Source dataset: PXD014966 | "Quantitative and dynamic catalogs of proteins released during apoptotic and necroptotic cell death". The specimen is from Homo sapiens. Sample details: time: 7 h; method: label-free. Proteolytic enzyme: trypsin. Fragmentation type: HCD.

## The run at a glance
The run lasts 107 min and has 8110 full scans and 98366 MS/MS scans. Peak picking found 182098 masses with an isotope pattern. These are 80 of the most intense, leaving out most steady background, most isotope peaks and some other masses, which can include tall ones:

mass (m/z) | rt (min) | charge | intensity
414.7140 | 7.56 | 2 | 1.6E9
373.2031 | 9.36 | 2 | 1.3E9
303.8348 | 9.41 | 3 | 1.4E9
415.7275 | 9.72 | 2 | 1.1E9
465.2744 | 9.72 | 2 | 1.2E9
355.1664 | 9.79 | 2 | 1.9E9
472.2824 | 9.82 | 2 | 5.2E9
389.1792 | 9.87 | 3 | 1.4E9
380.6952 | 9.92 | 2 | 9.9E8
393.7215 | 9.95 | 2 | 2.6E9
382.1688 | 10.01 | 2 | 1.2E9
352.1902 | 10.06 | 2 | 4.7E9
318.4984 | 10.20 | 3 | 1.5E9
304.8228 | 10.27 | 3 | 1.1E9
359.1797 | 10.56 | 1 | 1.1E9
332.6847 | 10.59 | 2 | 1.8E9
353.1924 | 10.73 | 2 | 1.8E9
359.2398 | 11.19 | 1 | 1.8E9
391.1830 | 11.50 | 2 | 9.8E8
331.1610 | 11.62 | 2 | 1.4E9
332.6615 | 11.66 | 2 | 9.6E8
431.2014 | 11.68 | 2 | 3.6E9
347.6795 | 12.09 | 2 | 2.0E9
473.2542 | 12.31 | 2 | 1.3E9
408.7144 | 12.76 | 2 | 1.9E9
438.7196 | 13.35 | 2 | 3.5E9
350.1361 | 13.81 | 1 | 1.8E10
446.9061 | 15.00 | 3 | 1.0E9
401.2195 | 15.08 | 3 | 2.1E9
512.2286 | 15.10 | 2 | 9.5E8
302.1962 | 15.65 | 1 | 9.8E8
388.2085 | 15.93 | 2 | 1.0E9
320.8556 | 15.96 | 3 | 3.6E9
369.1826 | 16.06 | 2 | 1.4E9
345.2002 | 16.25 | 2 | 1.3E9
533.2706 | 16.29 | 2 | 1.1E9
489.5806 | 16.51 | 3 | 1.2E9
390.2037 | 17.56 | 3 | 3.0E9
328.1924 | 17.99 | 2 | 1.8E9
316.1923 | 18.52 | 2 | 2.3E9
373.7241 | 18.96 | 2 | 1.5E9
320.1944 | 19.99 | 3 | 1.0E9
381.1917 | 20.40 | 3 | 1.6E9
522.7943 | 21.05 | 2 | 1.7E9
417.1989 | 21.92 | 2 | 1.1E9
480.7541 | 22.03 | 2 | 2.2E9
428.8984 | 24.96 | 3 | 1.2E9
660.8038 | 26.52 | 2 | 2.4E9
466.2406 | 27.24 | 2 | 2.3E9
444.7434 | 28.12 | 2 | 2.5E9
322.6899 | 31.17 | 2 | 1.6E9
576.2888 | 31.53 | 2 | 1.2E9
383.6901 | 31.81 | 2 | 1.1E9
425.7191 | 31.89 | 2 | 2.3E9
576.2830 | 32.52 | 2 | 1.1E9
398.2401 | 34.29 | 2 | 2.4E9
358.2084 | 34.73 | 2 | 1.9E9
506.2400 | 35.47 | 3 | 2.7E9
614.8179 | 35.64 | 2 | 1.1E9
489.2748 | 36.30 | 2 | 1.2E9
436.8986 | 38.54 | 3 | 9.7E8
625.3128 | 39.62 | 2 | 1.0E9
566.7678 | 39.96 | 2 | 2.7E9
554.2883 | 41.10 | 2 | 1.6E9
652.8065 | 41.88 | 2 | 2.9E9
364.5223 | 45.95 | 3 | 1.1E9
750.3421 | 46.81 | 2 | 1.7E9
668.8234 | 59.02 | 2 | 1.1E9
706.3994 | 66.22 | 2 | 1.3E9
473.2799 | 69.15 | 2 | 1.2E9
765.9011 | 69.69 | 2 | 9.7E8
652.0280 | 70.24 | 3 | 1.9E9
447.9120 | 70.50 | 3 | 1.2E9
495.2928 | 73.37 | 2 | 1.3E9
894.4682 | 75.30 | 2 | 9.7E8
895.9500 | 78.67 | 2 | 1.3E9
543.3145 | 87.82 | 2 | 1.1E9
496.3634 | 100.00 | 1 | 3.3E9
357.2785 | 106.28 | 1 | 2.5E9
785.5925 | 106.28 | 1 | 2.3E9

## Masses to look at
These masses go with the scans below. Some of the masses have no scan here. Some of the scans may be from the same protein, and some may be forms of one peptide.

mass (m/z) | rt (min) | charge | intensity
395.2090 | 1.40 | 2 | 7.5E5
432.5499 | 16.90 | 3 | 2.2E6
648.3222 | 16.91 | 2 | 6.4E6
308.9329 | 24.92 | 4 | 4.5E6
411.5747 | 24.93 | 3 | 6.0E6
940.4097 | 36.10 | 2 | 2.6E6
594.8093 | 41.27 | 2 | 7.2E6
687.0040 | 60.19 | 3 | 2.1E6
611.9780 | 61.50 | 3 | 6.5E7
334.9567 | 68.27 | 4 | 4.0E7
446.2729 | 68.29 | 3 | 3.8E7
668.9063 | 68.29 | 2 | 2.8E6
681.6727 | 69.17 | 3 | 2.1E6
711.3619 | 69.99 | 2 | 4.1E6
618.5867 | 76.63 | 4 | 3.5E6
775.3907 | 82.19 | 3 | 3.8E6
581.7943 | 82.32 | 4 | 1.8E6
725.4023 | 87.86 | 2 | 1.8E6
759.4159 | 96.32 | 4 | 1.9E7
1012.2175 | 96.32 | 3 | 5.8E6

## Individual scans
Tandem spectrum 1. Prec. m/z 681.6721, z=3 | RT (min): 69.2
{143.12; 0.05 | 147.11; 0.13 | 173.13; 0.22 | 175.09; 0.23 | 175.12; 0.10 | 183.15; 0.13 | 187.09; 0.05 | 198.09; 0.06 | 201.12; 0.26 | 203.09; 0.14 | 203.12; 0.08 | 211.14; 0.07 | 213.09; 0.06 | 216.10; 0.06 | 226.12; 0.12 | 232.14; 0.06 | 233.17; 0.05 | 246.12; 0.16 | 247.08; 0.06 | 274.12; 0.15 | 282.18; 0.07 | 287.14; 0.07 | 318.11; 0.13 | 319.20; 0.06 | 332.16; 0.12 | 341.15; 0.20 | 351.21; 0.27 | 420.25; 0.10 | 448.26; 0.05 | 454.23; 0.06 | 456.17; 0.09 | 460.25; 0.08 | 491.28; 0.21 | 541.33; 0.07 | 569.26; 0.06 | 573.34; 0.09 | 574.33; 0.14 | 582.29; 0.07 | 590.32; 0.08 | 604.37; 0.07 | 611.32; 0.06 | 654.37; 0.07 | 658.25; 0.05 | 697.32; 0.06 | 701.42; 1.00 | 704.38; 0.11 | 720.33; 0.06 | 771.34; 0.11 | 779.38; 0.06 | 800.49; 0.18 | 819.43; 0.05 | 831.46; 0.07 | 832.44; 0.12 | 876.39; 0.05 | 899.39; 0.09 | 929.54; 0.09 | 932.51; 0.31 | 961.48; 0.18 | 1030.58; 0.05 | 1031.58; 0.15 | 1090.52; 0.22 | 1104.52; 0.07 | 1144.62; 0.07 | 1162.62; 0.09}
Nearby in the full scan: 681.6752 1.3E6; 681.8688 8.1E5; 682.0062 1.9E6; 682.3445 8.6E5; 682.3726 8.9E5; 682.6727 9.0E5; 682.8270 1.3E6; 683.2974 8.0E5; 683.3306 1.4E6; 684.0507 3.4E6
Sequence: AMDPQDLQNTEVPIATTAK, probability 99%
Fragment matches: y1+ = 147.11 | y3+ = 319.20 | y4+ = 420.25 | y5+ = 491.28 | y6+ = 604.37 | y7+ = 701.42 | y7++ = 351.21 | y8+ = 800.49 | y9+ = 929.54 | y10+ = 1030.58 | y11+ = 1144.62 | b2+ = 203.09 | b3+ = 318.11 | b6+ = 658.25 | b7+ = 771.34 | b8+ = 899.39 | y2-NH3+ = 201.12 | a2+ = 175.09 | PI-CO internal = 183.15 | NT-H2O internal = 198.09 | PI internal = 211.14 | DP internal = 213.09 | NT internal = 216.10 | PQ internal = 226.12 | MD internal = 247.08 | PIA internal = 282.18 | DPQ internal = 341.15 | PQDL internal = 454.23 | DPQD internal = 456.17 | PQDLQ internal = 582.29

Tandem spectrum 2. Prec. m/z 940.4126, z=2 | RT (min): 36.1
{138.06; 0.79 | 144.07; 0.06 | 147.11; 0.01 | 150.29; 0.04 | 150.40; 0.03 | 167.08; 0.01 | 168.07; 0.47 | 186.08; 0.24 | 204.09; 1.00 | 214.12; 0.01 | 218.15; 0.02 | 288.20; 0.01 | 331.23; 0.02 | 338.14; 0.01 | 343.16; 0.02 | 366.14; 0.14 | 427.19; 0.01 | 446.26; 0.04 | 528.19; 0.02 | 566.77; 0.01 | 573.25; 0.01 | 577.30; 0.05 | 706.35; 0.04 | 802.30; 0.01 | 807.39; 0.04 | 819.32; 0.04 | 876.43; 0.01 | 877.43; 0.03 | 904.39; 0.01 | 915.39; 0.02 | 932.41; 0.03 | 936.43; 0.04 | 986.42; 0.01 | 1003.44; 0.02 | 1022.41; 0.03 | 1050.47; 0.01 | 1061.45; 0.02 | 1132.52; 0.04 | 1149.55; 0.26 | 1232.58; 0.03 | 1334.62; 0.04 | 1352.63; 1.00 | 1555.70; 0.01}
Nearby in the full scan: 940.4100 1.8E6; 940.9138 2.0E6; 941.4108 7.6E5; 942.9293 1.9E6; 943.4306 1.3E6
Sequence: VN(+730.26)ETEMDIAK, probability 90%
Fragment matches: y1+ = 147.11 | y2+ = 218.15 | y3+ = 331.23 | y4+ = 446.26 | y5+ = 577.30 | y6+ = 706.35 | y7+ = 807.39 | y8+ = 936.43 | y9+ = 1050.47 | b2+ = 214.12 | b3+ = 343.16 | b5+ = 573.25 | b7+ = 819.32 | b8+ = 932.41 | b9+ = 1003.44 | b4-NH3+ = 427.19 | b7-NH3+ = 802.30 | b8-NH3+ = 915.39 | b9-NH3+ = 986.42 | ox HexNAc fragment = 138.06 | ox HexNAc fragment = 144.07 | ox HexNAc-2H2O = 168.07 | ox HexNAc-H2O = 186.08 | ox HexNAc = 204.09 | ox HexHexNAc = 366.14 | ox Hex2HexNAc = 528.19 | Y0+ = 1149.55 | Y1+ = 1352.63 | Y2+ = 1555.70

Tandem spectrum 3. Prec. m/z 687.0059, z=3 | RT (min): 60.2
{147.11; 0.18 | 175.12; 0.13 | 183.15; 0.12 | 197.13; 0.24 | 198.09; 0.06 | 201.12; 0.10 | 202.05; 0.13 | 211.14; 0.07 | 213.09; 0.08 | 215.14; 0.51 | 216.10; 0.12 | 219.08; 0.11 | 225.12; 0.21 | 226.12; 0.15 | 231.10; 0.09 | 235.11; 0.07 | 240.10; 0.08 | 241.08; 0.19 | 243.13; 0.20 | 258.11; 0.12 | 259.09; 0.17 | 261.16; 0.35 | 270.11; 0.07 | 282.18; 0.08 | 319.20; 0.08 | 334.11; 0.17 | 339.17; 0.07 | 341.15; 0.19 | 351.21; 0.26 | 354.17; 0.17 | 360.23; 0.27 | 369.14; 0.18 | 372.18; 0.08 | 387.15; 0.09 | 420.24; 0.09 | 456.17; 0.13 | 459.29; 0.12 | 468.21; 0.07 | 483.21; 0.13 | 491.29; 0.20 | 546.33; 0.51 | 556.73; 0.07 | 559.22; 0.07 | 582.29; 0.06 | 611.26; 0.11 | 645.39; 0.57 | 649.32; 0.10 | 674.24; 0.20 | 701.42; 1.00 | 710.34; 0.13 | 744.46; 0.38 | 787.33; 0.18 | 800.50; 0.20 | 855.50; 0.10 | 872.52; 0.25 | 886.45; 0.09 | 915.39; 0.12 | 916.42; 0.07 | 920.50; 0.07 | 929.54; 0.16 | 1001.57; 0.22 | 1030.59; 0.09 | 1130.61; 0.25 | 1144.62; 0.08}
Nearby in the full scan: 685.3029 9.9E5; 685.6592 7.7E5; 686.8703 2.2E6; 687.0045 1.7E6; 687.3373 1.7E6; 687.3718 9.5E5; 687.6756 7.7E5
Against scan 1, this peptide measures about 16.00 Da heavier. The peaks in common include that scan's y4+, y5+, y7+, y7++, y8+, y9+, y10+ and y11+. Moved by the same mass: that scan's b2+ to 219.08, b3+ to 334.11, b6+ to 674.24, b7+ to 787.33, b8+ to 915.39.
Sequence: AM(+15.99)DPQDLQNTEVPIATTAK, probability 99%
Fragment matches: y1+ = 147.11 | y3+ = 319.20 | y4+ = 420.24 | y5+ = 491.29 | y7+ = 701.42 | y7++ = 351.21 | y8+ = 800.50 | y9+ = 929.54 | y10+ = 1030.59 | y11+ = 1144.62 | b2+ = 219.08 | b3+ = 334.11 | b5+ = 559.22 | b6+ = 674.24 | b7+ = 787.33 | b8+ = 915.39 | y2-NH3+ = 201.12 | b3-CH4SO+ = 270.11 | PIA internal = 282.18 | DPQ internal = 341.15 | DPQD internal = 456.17 | PQDLQ internal = 582.29

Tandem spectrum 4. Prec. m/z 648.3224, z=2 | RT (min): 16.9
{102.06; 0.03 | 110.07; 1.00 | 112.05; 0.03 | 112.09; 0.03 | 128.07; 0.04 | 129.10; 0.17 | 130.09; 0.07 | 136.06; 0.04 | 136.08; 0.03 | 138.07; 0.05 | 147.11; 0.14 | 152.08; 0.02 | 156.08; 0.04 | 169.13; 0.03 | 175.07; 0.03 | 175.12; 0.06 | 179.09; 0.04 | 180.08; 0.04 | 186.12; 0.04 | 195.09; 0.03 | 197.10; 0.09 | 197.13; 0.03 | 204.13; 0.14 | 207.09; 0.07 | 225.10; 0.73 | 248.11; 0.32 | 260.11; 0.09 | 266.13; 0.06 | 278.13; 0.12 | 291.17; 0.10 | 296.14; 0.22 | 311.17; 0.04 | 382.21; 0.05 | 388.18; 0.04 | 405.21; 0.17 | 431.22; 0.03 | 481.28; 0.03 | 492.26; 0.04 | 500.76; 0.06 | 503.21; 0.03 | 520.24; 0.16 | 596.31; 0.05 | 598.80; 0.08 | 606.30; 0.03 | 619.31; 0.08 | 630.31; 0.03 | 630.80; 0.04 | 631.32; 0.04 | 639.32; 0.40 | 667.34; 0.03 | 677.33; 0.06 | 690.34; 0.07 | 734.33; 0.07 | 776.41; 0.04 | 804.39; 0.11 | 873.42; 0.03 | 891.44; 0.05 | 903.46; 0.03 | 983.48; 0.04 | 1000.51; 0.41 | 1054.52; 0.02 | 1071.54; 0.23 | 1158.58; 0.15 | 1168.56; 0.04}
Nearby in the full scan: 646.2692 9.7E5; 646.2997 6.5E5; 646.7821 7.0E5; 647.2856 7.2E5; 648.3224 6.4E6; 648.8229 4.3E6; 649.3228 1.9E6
Sequence: HSAPVNAVDNSGK, probability 99%
Fragment matches: y1+ = 147.11 | y2+ = 204.13 | y3+ = 291.17 | y4+ = 405.21 | y5+ = 520.24 | y6+ = 619.31 | y7+ = 690.34 | y8+ = 804.39 | y9+ = 903.46 | y10+ = 1000.51 | y10++ = 500.76 | y11+ = 1071.54 | y12+ = 1158.58 | b2+ = 225.10 | b3+ = 296.14 | b5+ = 492.26 | b6+ = 606.30 | b7+ = 677.33 | b8+ = 776.41 | b9+ = 891.44 | y1-H2O+ = 129.10 | y1-NH3+ = 130.09 | y2-H2O+ = 186.12 | y4-NH3+ = 388.18 | y5-NH3+ = 503.21 | y10-NH3+ = 983.48 | y11-NH3+ = 1054.52 | b2-H2O+ = 207.09 | b3-H2O+ = 278.13 | b9-H2O+ = 873.42 | a2+ = 197.10 | p-H2O++ = 639.32 | PV-CO internal = 169.13 | PV internal = 197.13 | PVN internal = 311.17 | APVN internal = 382.21 | PVNAVD internal = 596.31 | imm. H = 110.07

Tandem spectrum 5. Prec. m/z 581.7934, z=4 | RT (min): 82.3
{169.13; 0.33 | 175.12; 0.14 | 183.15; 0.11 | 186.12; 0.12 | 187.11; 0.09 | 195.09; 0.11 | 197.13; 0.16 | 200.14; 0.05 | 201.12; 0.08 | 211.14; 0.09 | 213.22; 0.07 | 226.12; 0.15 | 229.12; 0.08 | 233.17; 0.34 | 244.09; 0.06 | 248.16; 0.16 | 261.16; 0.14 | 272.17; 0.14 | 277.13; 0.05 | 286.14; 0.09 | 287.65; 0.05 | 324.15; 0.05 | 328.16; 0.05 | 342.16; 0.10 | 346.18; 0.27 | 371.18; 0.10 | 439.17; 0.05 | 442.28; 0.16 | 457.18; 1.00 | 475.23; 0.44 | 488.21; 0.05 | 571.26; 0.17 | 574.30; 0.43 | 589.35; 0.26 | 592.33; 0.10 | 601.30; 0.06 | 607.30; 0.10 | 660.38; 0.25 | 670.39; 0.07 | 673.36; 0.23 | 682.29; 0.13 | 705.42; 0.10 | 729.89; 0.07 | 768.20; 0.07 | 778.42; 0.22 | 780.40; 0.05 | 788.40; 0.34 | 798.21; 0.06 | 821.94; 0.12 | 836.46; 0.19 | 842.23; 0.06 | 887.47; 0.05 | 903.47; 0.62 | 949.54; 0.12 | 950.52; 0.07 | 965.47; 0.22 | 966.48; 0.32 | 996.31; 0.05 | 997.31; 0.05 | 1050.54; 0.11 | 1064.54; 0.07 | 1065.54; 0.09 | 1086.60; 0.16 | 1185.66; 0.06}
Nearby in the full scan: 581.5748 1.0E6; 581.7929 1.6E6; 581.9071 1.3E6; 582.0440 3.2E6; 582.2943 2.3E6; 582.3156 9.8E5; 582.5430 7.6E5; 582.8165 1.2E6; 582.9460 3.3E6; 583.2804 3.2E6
Sequence: HGFDPQSPLC(+57.02)VHIMLSGTVTK, probability 99%
Fragment matches: y2+ = 248.16 | y6+ = 592.33 | y7+ = 705.42 | y8+ = 836.46 | y9+ = 949.54 | y10+ = 1086.60 | y11+ = 1185.66 | y12++ = 673.36 | y13++ = 729.89 | y14++ = 778.42 | y15++ = 821.94 | y19++ = 1065.54 | b2+ = 195.09 | b3+ = 342.16 | b4+ = 457.18 | b6+ = 682.29 | b16+++ = 607.30 | b3-H2O+ = 324.15 | b4-H2O+ = 439.17 | PLC(+57.02) internal = 371.18
Apparently also in the isolation window: LFDQAFGLPR [z=2] - y1+ = 175.12 | b2+ = 261.16 | y2+ = 272.17 | y4+ = 442.28 | y5+ = 589.35 | y6+ = 660.38 | y8+ = 903.47 | y9+ = 1050.54

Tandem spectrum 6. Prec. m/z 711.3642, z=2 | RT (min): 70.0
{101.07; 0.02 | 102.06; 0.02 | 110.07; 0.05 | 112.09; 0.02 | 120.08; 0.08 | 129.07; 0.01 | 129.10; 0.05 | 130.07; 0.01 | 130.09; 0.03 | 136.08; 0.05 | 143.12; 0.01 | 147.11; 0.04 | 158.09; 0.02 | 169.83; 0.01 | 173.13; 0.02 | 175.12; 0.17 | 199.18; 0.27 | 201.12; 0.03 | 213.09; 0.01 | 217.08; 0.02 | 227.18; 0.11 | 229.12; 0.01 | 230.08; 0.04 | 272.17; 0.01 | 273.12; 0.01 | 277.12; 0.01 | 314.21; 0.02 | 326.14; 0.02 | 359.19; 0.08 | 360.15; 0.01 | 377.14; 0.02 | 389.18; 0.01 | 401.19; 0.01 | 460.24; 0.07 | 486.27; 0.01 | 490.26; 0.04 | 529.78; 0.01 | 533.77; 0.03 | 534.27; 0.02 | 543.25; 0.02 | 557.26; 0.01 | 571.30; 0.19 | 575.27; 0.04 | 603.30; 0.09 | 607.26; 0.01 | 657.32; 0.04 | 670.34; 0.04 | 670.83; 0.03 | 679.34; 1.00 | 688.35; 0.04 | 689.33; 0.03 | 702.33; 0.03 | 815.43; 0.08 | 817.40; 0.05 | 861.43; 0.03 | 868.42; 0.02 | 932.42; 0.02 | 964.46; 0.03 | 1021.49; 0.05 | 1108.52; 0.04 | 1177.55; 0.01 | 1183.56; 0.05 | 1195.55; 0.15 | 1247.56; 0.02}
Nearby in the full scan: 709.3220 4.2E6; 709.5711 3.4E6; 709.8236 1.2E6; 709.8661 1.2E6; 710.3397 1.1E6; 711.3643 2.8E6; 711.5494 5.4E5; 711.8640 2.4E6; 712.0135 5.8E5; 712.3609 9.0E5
Sequence: LLSSGFEIDTPDK, probability 99%
Fragment matches: y1+ = 147.11 | y3+ = 359.19 | y4+ = 460.24 | y5+ = 575.27 | y6+ = 688.35 | y7+ = 817.40 | y8+ = 964.46 | y9+ = 1021.49 | y10+ = 1108.52 | y11+ = 1195.55 | b2+ = 227.18 | b3+ = 314.21 | y1-H2O+ = 129.10 | y1-NH3+ = 130.09 | y5-H2O+ = 557.26 | y6-H2O+ = 670.34 | y11-H2O+ = 1177.55 | a2+ = 199.18 | imm. E = 102.06 | imm. F = 120.08

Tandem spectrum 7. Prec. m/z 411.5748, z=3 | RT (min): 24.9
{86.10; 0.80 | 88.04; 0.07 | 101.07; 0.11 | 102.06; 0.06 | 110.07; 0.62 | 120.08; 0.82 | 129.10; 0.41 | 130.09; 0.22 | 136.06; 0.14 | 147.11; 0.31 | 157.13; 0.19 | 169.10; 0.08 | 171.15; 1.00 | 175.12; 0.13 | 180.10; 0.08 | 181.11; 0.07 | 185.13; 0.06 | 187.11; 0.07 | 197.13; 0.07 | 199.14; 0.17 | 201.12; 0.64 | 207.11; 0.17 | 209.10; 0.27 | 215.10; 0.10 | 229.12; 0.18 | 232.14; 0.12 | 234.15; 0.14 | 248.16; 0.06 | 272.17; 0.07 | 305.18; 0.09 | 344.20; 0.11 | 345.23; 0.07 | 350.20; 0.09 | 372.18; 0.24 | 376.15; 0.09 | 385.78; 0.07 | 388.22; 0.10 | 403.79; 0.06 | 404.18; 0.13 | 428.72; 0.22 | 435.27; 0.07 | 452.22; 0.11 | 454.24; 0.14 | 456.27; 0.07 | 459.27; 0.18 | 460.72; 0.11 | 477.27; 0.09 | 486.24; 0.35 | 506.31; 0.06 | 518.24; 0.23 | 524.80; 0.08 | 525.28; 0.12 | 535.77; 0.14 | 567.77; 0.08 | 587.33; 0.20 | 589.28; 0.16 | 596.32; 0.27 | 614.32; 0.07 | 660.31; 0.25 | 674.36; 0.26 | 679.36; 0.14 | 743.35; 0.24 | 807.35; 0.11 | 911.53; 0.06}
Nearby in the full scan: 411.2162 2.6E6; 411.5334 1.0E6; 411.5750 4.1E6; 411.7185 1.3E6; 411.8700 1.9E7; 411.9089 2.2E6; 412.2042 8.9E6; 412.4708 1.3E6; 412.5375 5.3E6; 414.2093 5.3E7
Sequence: LAHALLHTQTK, probability 99%
Fragment matches: y1+ = 147.11 | y2+ = 248.16 | y4+ = 477.27 | y5+ = 614.32 | y8+ = 911.53 | y8++ = 456.27 | y9++ = 524.80 | y9+++ = 350.20 | b2+ = 185.13 | b5+ = 506.31 | y1-H2O+ = 129.10 | y1-NH3+ = 130.09 | y3-NH3++ = 180.10 | y5-H2O+ = 596.32 | a2+ = 157.13 | HALL internal = 435.27 | imm. L/I = 86.10 | imm. Q = 101.07 | imm. H = 110.07
Apparently also in the isolation window: VVDLM(+15.99)AHM(+15.99)ASK [z=3] - b2+ = 199.14 | y2+ = 234.15 | y3+ = 305.18 | y4+ = 452.22 | y5+ = 589.28 | y6+ = 660.31 | y7+ = 807.35

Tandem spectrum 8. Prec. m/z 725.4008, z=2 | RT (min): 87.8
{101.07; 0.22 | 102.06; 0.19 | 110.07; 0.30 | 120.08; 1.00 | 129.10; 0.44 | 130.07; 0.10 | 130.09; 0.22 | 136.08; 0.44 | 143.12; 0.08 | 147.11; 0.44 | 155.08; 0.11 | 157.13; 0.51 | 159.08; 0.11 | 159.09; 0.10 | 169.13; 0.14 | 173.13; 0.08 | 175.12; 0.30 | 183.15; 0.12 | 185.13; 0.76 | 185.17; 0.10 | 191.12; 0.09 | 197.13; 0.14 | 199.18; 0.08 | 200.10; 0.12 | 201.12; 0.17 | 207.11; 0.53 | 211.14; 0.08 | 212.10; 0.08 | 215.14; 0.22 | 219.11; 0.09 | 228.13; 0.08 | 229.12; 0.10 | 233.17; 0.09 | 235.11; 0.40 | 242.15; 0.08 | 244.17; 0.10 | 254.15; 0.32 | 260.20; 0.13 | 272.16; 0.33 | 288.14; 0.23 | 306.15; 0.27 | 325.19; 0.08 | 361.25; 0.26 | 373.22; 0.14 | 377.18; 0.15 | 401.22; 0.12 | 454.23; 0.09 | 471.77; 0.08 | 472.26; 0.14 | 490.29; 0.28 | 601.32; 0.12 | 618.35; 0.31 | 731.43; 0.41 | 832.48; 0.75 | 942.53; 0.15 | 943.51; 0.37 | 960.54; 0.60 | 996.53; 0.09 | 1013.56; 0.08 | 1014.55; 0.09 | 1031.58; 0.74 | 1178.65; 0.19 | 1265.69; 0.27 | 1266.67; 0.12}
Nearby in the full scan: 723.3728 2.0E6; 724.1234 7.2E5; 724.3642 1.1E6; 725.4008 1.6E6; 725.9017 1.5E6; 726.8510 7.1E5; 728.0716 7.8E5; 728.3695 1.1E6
Sequence: LASFAQTLQETLK, probability 99%
Fragment matches: y1+ = 147.11 | y2+ = 260.20 | y3+ = 361.25 | y4+ = 490.29 | y5+ = 618.35 | y6+ = 731.43 | y7+ = 832.48 | y8+ = 960.54 | y9+ = 1031.58 | y10+ = 1178.65 | y11+ = 1265.69 | b2+ = 185.13 | b3+ = 272.16 | y1-H2O+ = 129.10 | y1-NH3+ = 130.09 | y5-NH3+ = 601.32 | y8-H2O+ = 942.53 | y8-NH3+ = 943.51 | y8-H2O++ = 471.77 | y9-H2O+ = 1013.56 | y9-NH3+ = 1014.55 | b3-H2O+ = 254.15 | b4-H2O+ = 401.22 | b5-H2O+ = 472.26 | a2+ = 157.13 | a3+ = 244.17 | AS internal = 159.08 | FA-CO internal = 191.12 | TL-H2O internal = 197.13 | AQ internal = 200.10 | SF-CO internal = 207.11 | TL internal = 215.14 | FA internal = 219.11 | SF internal = 235.11 | LQ internal = 242.15 | ASF-H2O internal = 288.14 | ASF internal = 306.15 | ASFA internal = 377.18 | imm. Q = 101.07 | imm. E = 102.06 | imm. F = 120.08

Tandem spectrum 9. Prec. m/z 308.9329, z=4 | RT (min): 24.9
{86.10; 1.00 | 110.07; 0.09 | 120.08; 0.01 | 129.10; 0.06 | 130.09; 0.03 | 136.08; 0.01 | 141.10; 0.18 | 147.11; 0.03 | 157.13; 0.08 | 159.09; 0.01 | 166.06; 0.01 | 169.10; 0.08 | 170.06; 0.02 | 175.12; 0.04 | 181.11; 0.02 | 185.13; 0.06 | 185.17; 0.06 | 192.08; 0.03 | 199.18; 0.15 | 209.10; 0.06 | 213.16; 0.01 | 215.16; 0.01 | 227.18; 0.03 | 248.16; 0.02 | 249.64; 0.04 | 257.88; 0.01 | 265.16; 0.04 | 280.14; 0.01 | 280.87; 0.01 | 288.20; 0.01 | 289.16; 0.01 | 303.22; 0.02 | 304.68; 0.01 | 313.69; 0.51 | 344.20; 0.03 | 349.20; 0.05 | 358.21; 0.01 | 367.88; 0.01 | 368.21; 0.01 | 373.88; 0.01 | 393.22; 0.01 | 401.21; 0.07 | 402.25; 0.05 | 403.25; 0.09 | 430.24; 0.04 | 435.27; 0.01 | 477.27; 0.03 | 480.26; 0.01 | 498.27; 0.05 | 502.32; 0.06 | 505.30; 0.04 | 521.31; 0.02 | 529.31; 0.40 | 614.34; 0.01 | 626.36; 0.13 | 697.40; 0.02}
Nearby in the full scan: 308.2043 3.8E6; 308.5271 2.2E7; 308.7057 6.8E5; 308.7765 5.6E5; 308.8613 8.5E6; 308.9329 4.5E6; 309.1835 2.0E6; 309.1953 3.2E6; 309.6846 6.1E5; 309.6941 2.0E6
The same neutral mass as scan 7, at another charge and at about the same time. The peaks in common include that scan's b2+, y1+, y2+ and y4+.
Sequence: LAHALLHTQTK, probability 99%
Fragment matches: y1+ = 147.11 | y2+ = 248.16 | y4+ = 477.27 | y10+++ = 373.88 | b2+ = 185.13 | b4+ = 393.22 | y1-H2O+ = 129.10 | y1-NH3+ = 130.09 | y3-H2O+ = 358.21 | a2+ = 157.13 | p-NH3++++ = 304.68 | AHA internal = 280.14 | HALL internal = 435.27 | LHTQ internal = 480.26 | imm. L/I = 86.10 | imm. H = 110.07

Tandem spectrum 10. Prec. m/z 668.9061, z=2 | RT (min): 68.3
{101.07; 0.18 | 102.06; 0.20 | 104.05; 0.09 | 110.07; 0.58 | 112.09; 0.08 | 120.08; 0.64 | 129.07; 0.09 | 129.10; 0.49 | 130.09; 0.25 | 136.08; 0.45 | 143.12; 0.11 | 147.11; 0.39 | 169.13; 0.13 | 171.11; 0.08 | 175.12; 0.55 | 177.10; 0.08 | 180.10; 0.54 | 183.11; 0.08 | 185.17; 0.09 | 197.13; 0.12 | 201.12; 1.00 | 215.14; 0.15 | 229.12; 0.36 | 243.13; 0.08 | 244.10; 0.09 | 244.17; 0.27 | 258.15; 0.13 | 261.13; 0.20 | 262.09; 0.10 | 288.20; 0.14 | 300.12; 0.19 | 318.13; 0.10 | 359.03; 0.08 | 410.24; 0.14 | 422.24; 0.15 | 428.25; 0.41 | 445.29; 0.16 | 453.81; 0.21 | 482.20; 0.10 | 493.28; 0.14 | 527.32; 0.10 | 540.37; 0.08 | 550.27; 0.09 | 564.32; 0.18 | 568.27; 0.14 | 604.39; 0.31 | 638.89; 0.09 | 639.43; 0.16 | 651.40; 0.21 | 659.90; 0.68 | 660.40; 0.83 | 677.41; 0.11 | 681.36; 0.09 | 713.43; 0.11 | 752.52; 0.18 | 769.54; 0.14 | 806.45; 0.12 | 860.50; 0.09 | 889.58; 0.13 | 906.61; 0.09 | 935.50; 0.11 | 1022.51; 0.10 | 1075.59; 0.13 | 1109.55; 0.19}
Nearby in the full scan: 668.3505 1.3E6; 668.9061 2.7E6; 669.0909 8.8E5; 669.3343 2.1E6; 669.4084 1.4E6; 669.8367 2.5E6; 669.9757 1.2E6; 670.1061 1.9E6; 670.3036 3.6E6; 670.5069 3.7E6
Sequence: ESTLHLVLRLR, probability 99%
Fragment matches: y1+ = 175.12 | y2+ = 288.20 | y6+ = 769.54 | y7+ = 906.61 | y7++ = 453.81 | y10++ = 604.39 | b3+ = 318.13 | b5+ = 568.27 | b6+ = 681.36 | y4-NH3+ = 540.37 | y5-NH3+ = 639.43 | y6-NH3+ = 752.52 | y7-NH3+ = 889.58 | y7-NH3++ = 445.29 | b3-H2O+ = 300.12 | b5-H2O+ = 550.27 | a1+ = 102.06 | p-H2O++ = 659.90 | p-NH3++ = 660.40 | imm. H = 110.07 | imm. R-NH3 = 112.09
Apparently also in the isolation window: DLSSEELAAFQK [z=2] - y1+ = 147.11 | b2+ = 229.12 | y3+ = 422.24 | y4+ = 493.28 | y5+ = 564.32 | y6+ = 677.41 | y7+ = 806.45 | y10+ = 1109.55

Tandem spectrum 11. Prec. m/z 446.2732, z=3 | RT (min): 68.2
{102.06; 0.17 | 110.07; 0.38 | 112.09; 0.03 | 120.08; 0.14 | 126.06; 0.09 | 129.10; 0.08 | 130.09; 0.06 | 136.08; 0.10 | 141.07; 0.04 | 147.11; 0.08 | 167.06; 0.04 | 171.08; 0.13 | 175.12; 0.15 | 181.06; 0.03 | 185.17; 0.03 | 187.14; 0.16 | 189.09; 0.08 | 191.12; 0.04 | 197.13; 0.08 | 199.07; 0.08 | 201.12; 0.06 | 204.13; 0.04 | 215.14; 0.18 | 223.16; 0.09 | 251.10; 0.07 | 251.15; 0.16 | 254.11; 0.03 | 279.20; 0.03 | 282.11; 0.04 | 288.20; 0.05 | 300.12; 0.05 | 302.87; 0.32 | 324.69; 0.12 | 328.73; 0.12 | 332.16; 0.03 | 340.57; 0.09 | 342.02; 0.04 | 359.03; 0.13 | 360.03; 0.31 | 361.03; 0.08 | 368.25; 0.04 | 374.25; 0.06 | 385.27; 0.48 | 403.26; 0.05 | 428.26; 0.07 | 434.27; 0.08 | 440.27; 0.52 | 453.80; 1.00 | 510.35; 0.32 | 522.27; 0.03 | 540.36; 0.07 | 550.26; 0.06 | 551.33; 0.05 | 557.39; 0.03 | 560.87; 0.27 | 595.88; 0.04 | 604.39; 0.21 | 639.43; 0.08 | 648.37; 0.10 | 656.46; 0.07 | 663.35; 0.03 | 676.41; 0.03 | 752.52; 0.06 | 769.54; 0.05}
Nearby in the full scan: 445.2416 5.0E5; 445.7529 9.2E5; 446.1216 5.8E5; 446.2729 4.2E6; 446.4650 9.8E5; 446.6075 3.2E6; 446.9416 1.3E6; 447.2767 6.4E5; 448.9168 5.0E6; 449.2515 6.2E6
Same neutral mass as scan 10, in a different charge state and at about the same time. The peaks in common include scan 10's y1+, y2+, y6+, y7++ and y10++.
Sequence: ESTLHLVLRLR, probability 99%
Fragment matches: y1+ = 175.12 | y2+ = 288.20 | y4+ = 557.39 | y4++ = 279.20 | y5+ = 656.46 | y5++ = 328.73 | y6+ = 769.54 | y6++ = 385.27 | y7++ = 453.80 | y8++ = 510.35 | y8+++ = 340.57 | y9++ = 560.87 | y9+++ = 374.25 | y10++ = 604.39 | y10+++ = 403.26 | y4-NH3+ = 540.36 | y5-NH3+ = 639.43 | y6-NH3+ = 752.52 | y10-NH3++ = 595.88 | b2-H2O+ = 199.07 | b3-H2O+ = 300.12 | b5-H2O+ = 550.26 | b6-H2O+ = 663.35 | a1+ = 102.06 | a2+ = 189.09 | p-H2O+++ = 440.27 | TL-CO internal = 187.14 | TL-H2O internal = 197.13 | TL internal = 215.14 | LH-CO internal = 223.16 | LH internal = 251.15 | imm. H = 110.07 | imm. R-NH3 = 112.09

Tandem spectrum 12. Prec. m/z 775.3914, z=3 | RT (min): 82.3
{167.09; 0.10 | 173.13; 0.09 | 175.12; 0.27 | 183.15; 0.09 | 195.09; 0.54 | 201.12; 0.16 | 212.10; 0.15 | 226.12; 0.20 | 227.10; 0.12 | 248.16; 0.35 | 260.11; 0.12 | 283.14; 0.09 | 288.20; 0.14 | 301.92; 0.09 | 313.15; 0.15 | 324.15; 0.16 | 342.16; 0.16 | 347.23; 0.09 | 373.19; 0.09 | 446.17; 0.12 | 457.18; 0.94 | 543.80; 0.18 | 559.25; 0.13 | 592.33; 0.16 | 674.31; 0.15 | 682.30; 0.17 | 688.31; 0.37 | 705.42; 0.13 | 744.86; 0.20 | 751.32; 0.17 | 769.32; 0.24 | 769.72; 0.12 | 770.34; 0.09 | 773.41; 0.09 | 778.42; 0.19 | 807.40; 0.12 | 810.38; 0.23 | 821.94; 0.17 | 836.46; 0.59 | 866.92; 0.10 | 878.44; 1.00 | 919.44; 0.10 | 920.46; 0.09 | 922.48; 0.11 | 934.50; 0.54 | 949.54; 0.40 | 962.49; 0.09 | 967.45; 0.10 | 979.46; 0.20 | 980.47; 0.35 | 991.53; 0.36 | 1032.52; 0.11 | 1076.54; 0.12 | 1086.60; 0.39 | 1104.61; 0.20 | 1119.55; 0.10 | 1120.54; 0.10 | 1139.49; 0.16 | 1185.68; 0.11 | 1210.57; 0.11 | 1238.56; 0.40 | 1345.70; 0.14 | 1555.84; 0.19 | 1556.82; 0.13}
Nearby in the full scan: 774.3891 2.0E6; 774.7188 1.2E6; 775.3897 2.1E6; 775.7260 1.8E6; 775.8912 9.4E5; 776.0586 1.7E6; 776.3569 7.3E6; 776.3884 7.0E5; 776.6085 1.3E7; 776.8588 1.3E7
The same neutral mass as scan 5, in a different charge state and at about the same time. Recurring here: scan 5's y6+, y7+, y8+, y9+, y10+, y11+, y14++ and y15++.
Sequence: HGFDPQSPLC(+57.02)VHIMLSGTVTK, probability 99%
Fragment matches: y2+ = 248.16 | y3+ = 347.23 | y6+ = 592.33 | y7+ = 705.42 | y8+ = 836.46 | y9+ = 949.54 | y10+ = 1086.60 | y10++ = 543.80 | y11+ = 1185.68 | y12+ = 1345.70 | y14+ = 1555.84 | y14++ = 778.42 | y15++ = 821.94 | y17++ = 934.50 | b2+ = 195.09 | b3+ = 342.16 | b4+ = 457.18 | b6+ = 682.30 | b7+ = 769.32 | b9+ = 979.46 | b10+ = 1139.49 | b11+ = 1238.56 | b12++ = 688.31 | b13++ = 744.86 | b14++ = 810.38 | b15++ = 866.92 | b3-H2O+ = 324.15 | b7-H2O+ = 751.32 | b18-H2O++ = 980.47 | a2+ = 167.09 | a11+ = 1210.57 | p-NH3+++ = 769.72 | LS-CO internal = 173.13 | LS internal = 201.12 | PQ internal = 226.12 | C(+57.02)V internal = 260.11 | PQS internal = 313.15 | LC(+57.02)V internal = 373.19

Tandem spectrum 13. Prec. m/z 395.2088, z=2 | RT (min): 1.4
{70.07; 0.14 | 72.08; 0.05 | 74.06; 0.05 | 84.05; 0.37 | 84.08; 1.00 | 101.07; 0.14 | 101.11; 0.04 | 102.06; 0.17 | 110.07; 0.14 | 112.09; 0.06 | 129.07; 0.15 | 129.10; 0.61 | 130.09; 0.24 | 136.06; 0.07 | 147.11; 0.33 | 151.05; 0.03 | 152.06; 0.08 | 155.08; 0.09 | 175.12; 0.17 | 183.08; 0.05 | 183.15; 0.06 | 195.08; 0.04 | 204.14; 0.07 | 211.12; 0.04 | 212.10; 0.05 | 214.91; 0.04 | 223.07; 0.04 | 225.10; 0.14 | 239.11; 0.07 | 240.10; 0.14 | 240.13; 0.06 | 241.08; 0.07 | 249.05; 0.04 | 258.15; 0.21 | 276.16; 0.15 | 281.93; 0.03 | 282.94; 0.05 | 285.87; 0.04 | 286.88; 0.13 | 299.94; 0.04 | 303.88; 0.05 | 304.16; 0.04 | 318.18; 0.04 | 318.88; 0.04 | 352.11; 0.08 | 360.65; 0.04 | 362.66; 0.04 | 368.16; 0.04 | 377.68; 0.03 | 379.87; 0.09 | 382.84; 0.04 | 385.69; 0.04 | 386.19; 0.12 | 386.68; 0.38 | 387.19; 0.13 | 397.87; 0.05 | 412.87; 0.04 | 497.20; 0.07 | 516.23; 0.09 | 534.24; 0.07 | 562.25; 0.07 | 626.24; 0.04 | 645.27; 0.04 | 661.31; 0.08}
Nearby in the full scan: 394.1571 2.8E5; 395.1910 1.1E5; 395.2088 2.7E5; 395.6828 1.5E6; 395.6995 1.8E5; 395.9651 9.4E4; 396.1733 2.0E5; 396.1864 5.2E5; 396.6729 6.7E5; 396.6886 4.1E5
Sequence: KVDENGK, probability 70%
Fragment matches: y1+ = 147.11 | y2+ = 204.14 | y3+ = 318.18 | y5+ = 562.25 | y6+ = 661.31 | y1-H2O+ = 129.10 | y1-NH3+ = 130.09 | a1+ = 101.11 | imm. V = 72.08 | imm. E-H2O = 84.05 | imm. K-NH3 = 84.08 | imm. E = 102.06

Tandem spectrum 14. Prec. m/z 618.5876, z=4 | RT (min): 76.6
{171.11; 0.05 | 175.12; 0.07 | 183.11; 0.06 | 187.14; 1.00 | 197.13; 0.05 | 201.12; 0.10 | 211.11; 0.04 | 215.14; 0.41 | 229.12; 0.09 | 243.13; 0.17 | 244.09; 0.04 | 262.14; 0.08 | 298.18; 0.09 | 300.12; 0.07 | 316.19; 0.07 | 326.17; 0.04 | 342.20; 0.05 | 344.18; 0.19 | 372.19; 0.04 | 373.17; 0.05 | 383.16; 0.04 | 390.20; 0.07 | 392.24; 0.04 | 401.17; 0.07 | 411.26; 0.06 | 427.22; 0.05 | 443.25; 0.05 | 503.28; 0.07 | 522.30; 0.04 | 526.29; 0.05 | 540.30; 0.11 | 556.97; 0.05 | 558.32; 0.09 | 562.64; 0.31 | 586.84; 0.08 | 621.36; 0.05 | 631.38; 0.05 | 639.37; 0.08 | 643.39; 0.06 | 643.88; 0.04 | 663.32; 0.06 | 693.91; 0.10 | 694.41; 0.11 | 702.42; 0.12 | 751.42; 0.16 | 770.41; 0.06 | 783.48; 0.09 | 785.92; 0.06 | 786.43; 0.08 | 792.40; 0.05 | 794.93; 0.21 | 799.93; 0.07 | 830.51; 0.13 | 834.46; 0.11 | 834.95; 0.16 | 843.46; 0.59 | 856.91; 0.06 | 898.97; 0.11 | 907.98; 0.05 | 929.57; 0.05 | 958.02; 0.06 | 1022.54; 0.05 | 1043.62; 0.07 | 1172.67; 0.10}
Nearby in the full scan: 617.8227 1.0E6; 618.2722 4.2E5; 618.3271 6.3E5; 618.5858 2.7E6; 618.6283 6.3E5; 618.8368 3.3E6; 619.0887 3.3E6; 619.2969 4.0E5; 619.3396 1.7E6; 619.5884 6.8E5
Sequence: TITLEVEPSDTIENVKAKIQDK, probability 99%
Fragment matches: y2+ = 262.14 | y3+ = 390.20 | y4+ = 503.28 | y5+ = 631.38 | y6+ = 702.42 | y7+ = 830.51 | y9+ = 1043.62 | y10+ = 1172.67 | y10++ = 586.84 | y12++ = 693.91 | y13++ = 751.42 | y14++ = 794.93 | y15++ = 843.46 | y15+++ = 562.64 | y16++ = 907.98 | b2+ = 215.14 | b3+ = 316.19 | b5+ = 558.32 | b7+ = 786.43 | y3-H2O+ = 372.19 | y3-NH3+ = 373.17 | y14-H2O++ = 785.92 | y15-H2O++ = 834.46 | y15-NH3++ = 834.95 | y16-H2O++ = 898.97 | b2-H2O+ = 197.13 | b3-H2O+ = 298.18 | b4-H2O+ = 411.26 | b5-H2O+ = 540.30 | b6-H2O+ = 639.37 | a2+ = 187.14 | EV-CO internal = 201.12 | EV-H2O internal = 211.11 | EV internal = 229.12 | LE internal = 243.13 | EN internal = 244.09 | PSD internal = 300.12 | VEP internal = 326.17 | LEV internal = 342.20 | TLE internal = 344.18 | PSDT internal = 401.17 | TLEV internal = 443.25 | y12++ M+1 = 694.41

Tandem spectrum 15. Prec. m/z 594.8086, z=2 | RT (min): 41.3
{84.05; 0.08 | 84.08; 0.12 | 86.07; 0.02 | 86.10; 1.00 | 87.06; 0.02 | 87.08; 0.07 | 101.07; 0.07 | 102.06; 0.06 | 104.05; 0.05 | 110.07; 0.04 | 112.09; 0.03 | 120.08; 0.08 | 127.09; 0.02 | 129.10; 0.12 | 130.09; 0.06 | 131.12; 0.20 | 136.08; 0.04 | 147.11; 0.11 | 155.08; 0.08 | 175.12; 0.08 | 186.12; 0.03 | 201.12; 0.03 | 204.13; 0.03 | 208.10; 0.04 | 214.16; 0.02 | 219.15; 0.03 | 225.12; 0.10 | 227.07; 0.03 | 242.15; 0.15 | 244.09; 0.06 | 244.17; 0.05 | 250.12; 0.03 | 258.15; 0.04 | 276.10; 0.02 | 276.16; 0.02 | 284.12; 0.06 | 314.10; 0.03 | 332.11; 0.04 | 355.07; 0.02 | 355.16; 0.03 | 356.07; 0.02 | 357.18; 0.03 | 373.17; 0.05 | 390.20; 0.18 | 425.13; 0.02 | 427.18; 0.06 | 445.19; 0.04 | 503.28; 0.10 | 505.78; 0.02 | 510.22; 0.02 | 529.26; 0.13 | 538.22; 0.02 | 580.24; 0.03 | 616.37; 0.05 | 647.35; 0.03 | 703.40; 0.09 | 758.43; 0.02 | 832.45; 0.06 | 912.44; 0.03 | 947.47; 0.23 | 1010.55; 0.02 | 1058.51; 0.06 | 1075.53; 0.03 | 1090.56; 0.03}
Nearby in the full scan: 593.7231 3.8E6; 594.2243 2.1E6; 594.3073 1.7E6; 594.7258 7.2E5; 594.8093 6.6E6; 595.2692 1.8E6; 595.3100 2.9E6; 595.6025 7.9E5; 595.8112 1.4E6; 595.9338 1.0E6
Sequence: IQDESLINEK, probability 99%
Fragment matches: y1+ = 147.11 | y2+ = 276.16 | y3+ = 390.20 | y4+ = 503.28 | y5+ = 616.37 | y6+ = 703.40 | y7+ = 832.45 | y8+ = 947.47 | y9+ = 1075.53 | b2+ = 242.15 | b3+ = 357.18 | y1-H2O+ = 129.10 | y1-NH3+ = 130.09 | y2-H2O+ = 258.15 | y3-NH3+ = 373.17 | y9-NH3+ = 1058.51 | y9-H2O++ = 529.26 | b2-NH3+ = 225.12 | a2+ = 214.16 | SL internal = 201.12 | QD internal = 244.09 | DES-H2O internal = 314.10 | DES internal = 332.11 | DESL internal = 445.19 | imm. E-H2O = 84.05 | imm. K-NH3 = 84.08 | imm. L/I = 86.10 | imm. N = 87.06 | imm. Q = 101.07 | imm. E = 102.06

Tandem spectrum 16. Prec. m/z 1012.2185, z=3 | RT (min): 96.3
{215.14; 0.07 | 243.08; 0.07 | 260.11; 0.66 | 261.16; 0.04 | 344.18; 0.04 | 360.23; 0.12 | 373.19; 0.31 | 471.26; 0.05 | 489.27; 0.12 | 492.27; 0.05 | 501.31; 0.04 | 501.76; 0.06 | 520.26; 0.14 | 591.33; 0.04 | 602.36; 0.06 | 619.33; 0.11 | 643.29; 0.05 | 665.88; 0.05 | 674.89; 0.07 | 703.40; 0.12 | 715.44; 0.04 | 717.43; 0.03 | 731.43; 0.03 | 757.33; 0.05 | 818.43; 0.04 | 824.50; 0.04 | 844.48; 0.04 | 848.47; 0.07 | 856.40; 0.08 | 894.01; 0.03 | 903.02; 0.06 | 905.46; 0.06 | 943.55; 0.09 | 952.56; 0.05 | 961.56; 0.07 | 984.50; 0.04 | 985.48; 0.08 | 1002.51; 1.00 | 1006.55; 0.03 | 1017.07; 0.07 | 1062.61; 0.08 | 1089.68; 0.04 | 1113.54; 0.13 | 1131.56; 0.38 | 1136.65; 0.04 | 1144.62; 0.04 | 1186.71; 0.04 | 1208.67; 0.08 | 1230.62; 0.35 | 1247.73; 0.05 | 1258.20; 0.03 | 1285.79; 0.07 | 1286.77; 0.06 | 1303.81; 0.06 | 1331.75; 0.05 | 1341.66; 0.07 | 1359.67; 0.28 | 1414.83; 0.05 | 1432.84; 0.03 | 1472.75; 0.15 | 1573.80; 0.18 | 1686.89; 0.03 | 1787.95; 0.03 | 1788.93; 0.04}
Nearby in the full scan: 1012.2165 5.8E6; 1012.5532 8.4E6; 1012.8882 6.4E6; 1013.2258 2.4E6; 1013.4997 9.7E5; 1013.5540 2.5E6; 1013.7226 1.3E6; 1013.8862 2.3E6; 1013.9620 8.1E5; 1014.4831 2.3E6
Sequence: MQIFVKTLTGKTITLEVEPSDTIENVK, probability 99%
Fragment matches: y3+ = 360.23 | y4+ = 489.27 | y6+ = 703.40 | y7+ = 818.43 | y8+ = 905.46 | y9+ = 1002.51 | y9++ = 501.76 | y10+ = 1131.56 | y11+ = 1230.62 | y12+ = 1359.67 | y13+ = 1472.75 | y14+ = 1573.80 | y15+ = 1686.89 | y21++ = 1144.62 | y22++ = 1208.67 | y23++ = 1258.20 | y24++ = 1331.75 | b2+ = 260.11 | b3+ = 373.19 | b4+ = 520.26 | b5+ = 619.33 | b7+ = 848.47 | b8+ = 961.56 | b9+ = 1062.61 | b11+ = 1247.73 | b12++ = 674.89 | b13++ = 731.43 | b16++ = 903.02 | b17++ = 952.56 | b18++ = 1017.07 | y4-H2O+ = 471.26 | y9-H2O+ = 984.50 | y9-NH3+ = 985.48 | y10-H2O+ = 1113.54 | y12-H2O+ = 1341.66 | b2-NH3+ = 243.08 | b8-H2O+ = 943.55 | b12-H2O++ = 665.88 | b16-H2O++ = 894.01 | a4+ = 492.27 | a5+ = 591.33 | p-NH3+++ = 1006.55 | TL internal = 215.14 | IF internal = 261.16 | TLE internal = 344.18 | PSDTIE internal = 643.29

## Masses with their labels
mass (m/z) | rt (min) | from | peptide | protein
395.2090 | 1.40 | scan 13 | KVDENGK (uncertain) | RPS27A, if the peptide is right
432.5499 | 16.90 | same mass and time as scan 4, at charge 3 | HSAPVNAVDNSGK | ANKRD44
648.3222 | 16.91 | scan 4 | HSAPVNAVDNSGK | ANKRD44
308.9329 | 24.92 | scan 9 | LAHALLHTQTK | RAB3GAP2
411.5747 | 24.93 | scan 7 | LAHALLHTQTK | RAB3GAP2
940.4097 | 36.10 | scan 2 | VN(+730.26)ETEMDIAK | CREG1
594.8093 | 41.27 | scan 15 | IQDESLINEK | ANKRD44
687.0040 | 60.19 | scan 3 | AM(+15.99)DPQDLQNTEVPIATTAK | RAB3GAP2
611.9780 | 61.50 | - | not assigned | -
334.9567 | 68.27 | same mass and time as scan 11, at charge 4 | ESTLHLVLRLR | RPS27A (or a close relative)
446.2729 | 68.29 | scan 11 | ESTLHLVLRLR | RPS27A (or a close relative)
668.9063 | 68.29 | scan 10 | ESTLHLVLRLR | RPS27A (or a close relative)
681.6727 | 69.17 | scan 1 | AMDPQDLQNTEVPIATTAK | RAB3GAP2
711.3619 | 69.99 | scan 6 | LLSSGFEIDTPDK | ANKRD44
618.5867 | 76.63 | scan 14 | TITLEVEPSDTIENVKAKIQDK | RPS27A (or a close relative)
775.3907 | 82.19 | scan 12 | HGFDPQSPLC(+57.02)VHIMLSGTVTK | CREG1
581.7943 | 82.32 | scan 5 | HGFDPQSPLC(+57.02)VHIMLSGTVTK | CREG1
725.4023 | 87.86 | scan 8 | LASFAQTLQETLK | EEPD1
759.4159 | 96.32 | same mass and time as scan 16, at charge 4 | MQIFVKTLTGKTITLEVEPSDTIENVK | RPS27A (or a close relative)
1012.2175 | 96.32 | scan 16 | MQIFVKTLTGKTITLEVEPSDTIENVK | RPS27A (or a close relative)

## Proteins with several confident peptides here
- Scans 1, 3, 7 and 9: 2 peptides of Rab3 GTPase-activating protein non-catalytic subunit (RAB3GAP2, Q9H2M9). These scans cover residues 1312-1322 and 1341-1359 of its 1393 residues.
- Scans 2, 5 and 12: 2 peptides of Protein CREG1 (CREG1, O75629). These scans cover residues 138-168 of its 220 residues.
- Scans 4, 6 and 15: 3 peptides of Serine/threonine-protein phosphatase 6 regulatory ankyrin repeat subunit B (ANKRD44, Q8N8A2). These scans cover residues 391-403, 861-873 and 929-938 of its 993 residues.
- Scans 10, 11, 14 and 16: 3 peptides of Ubiquitin-ribosomal protein eS31 fusion protein (RPS27A, P62979). These scans cover residues 1-33 and 64-74 of its 156 residues. Each could also come from a close relative. Scan 13 may belong here too.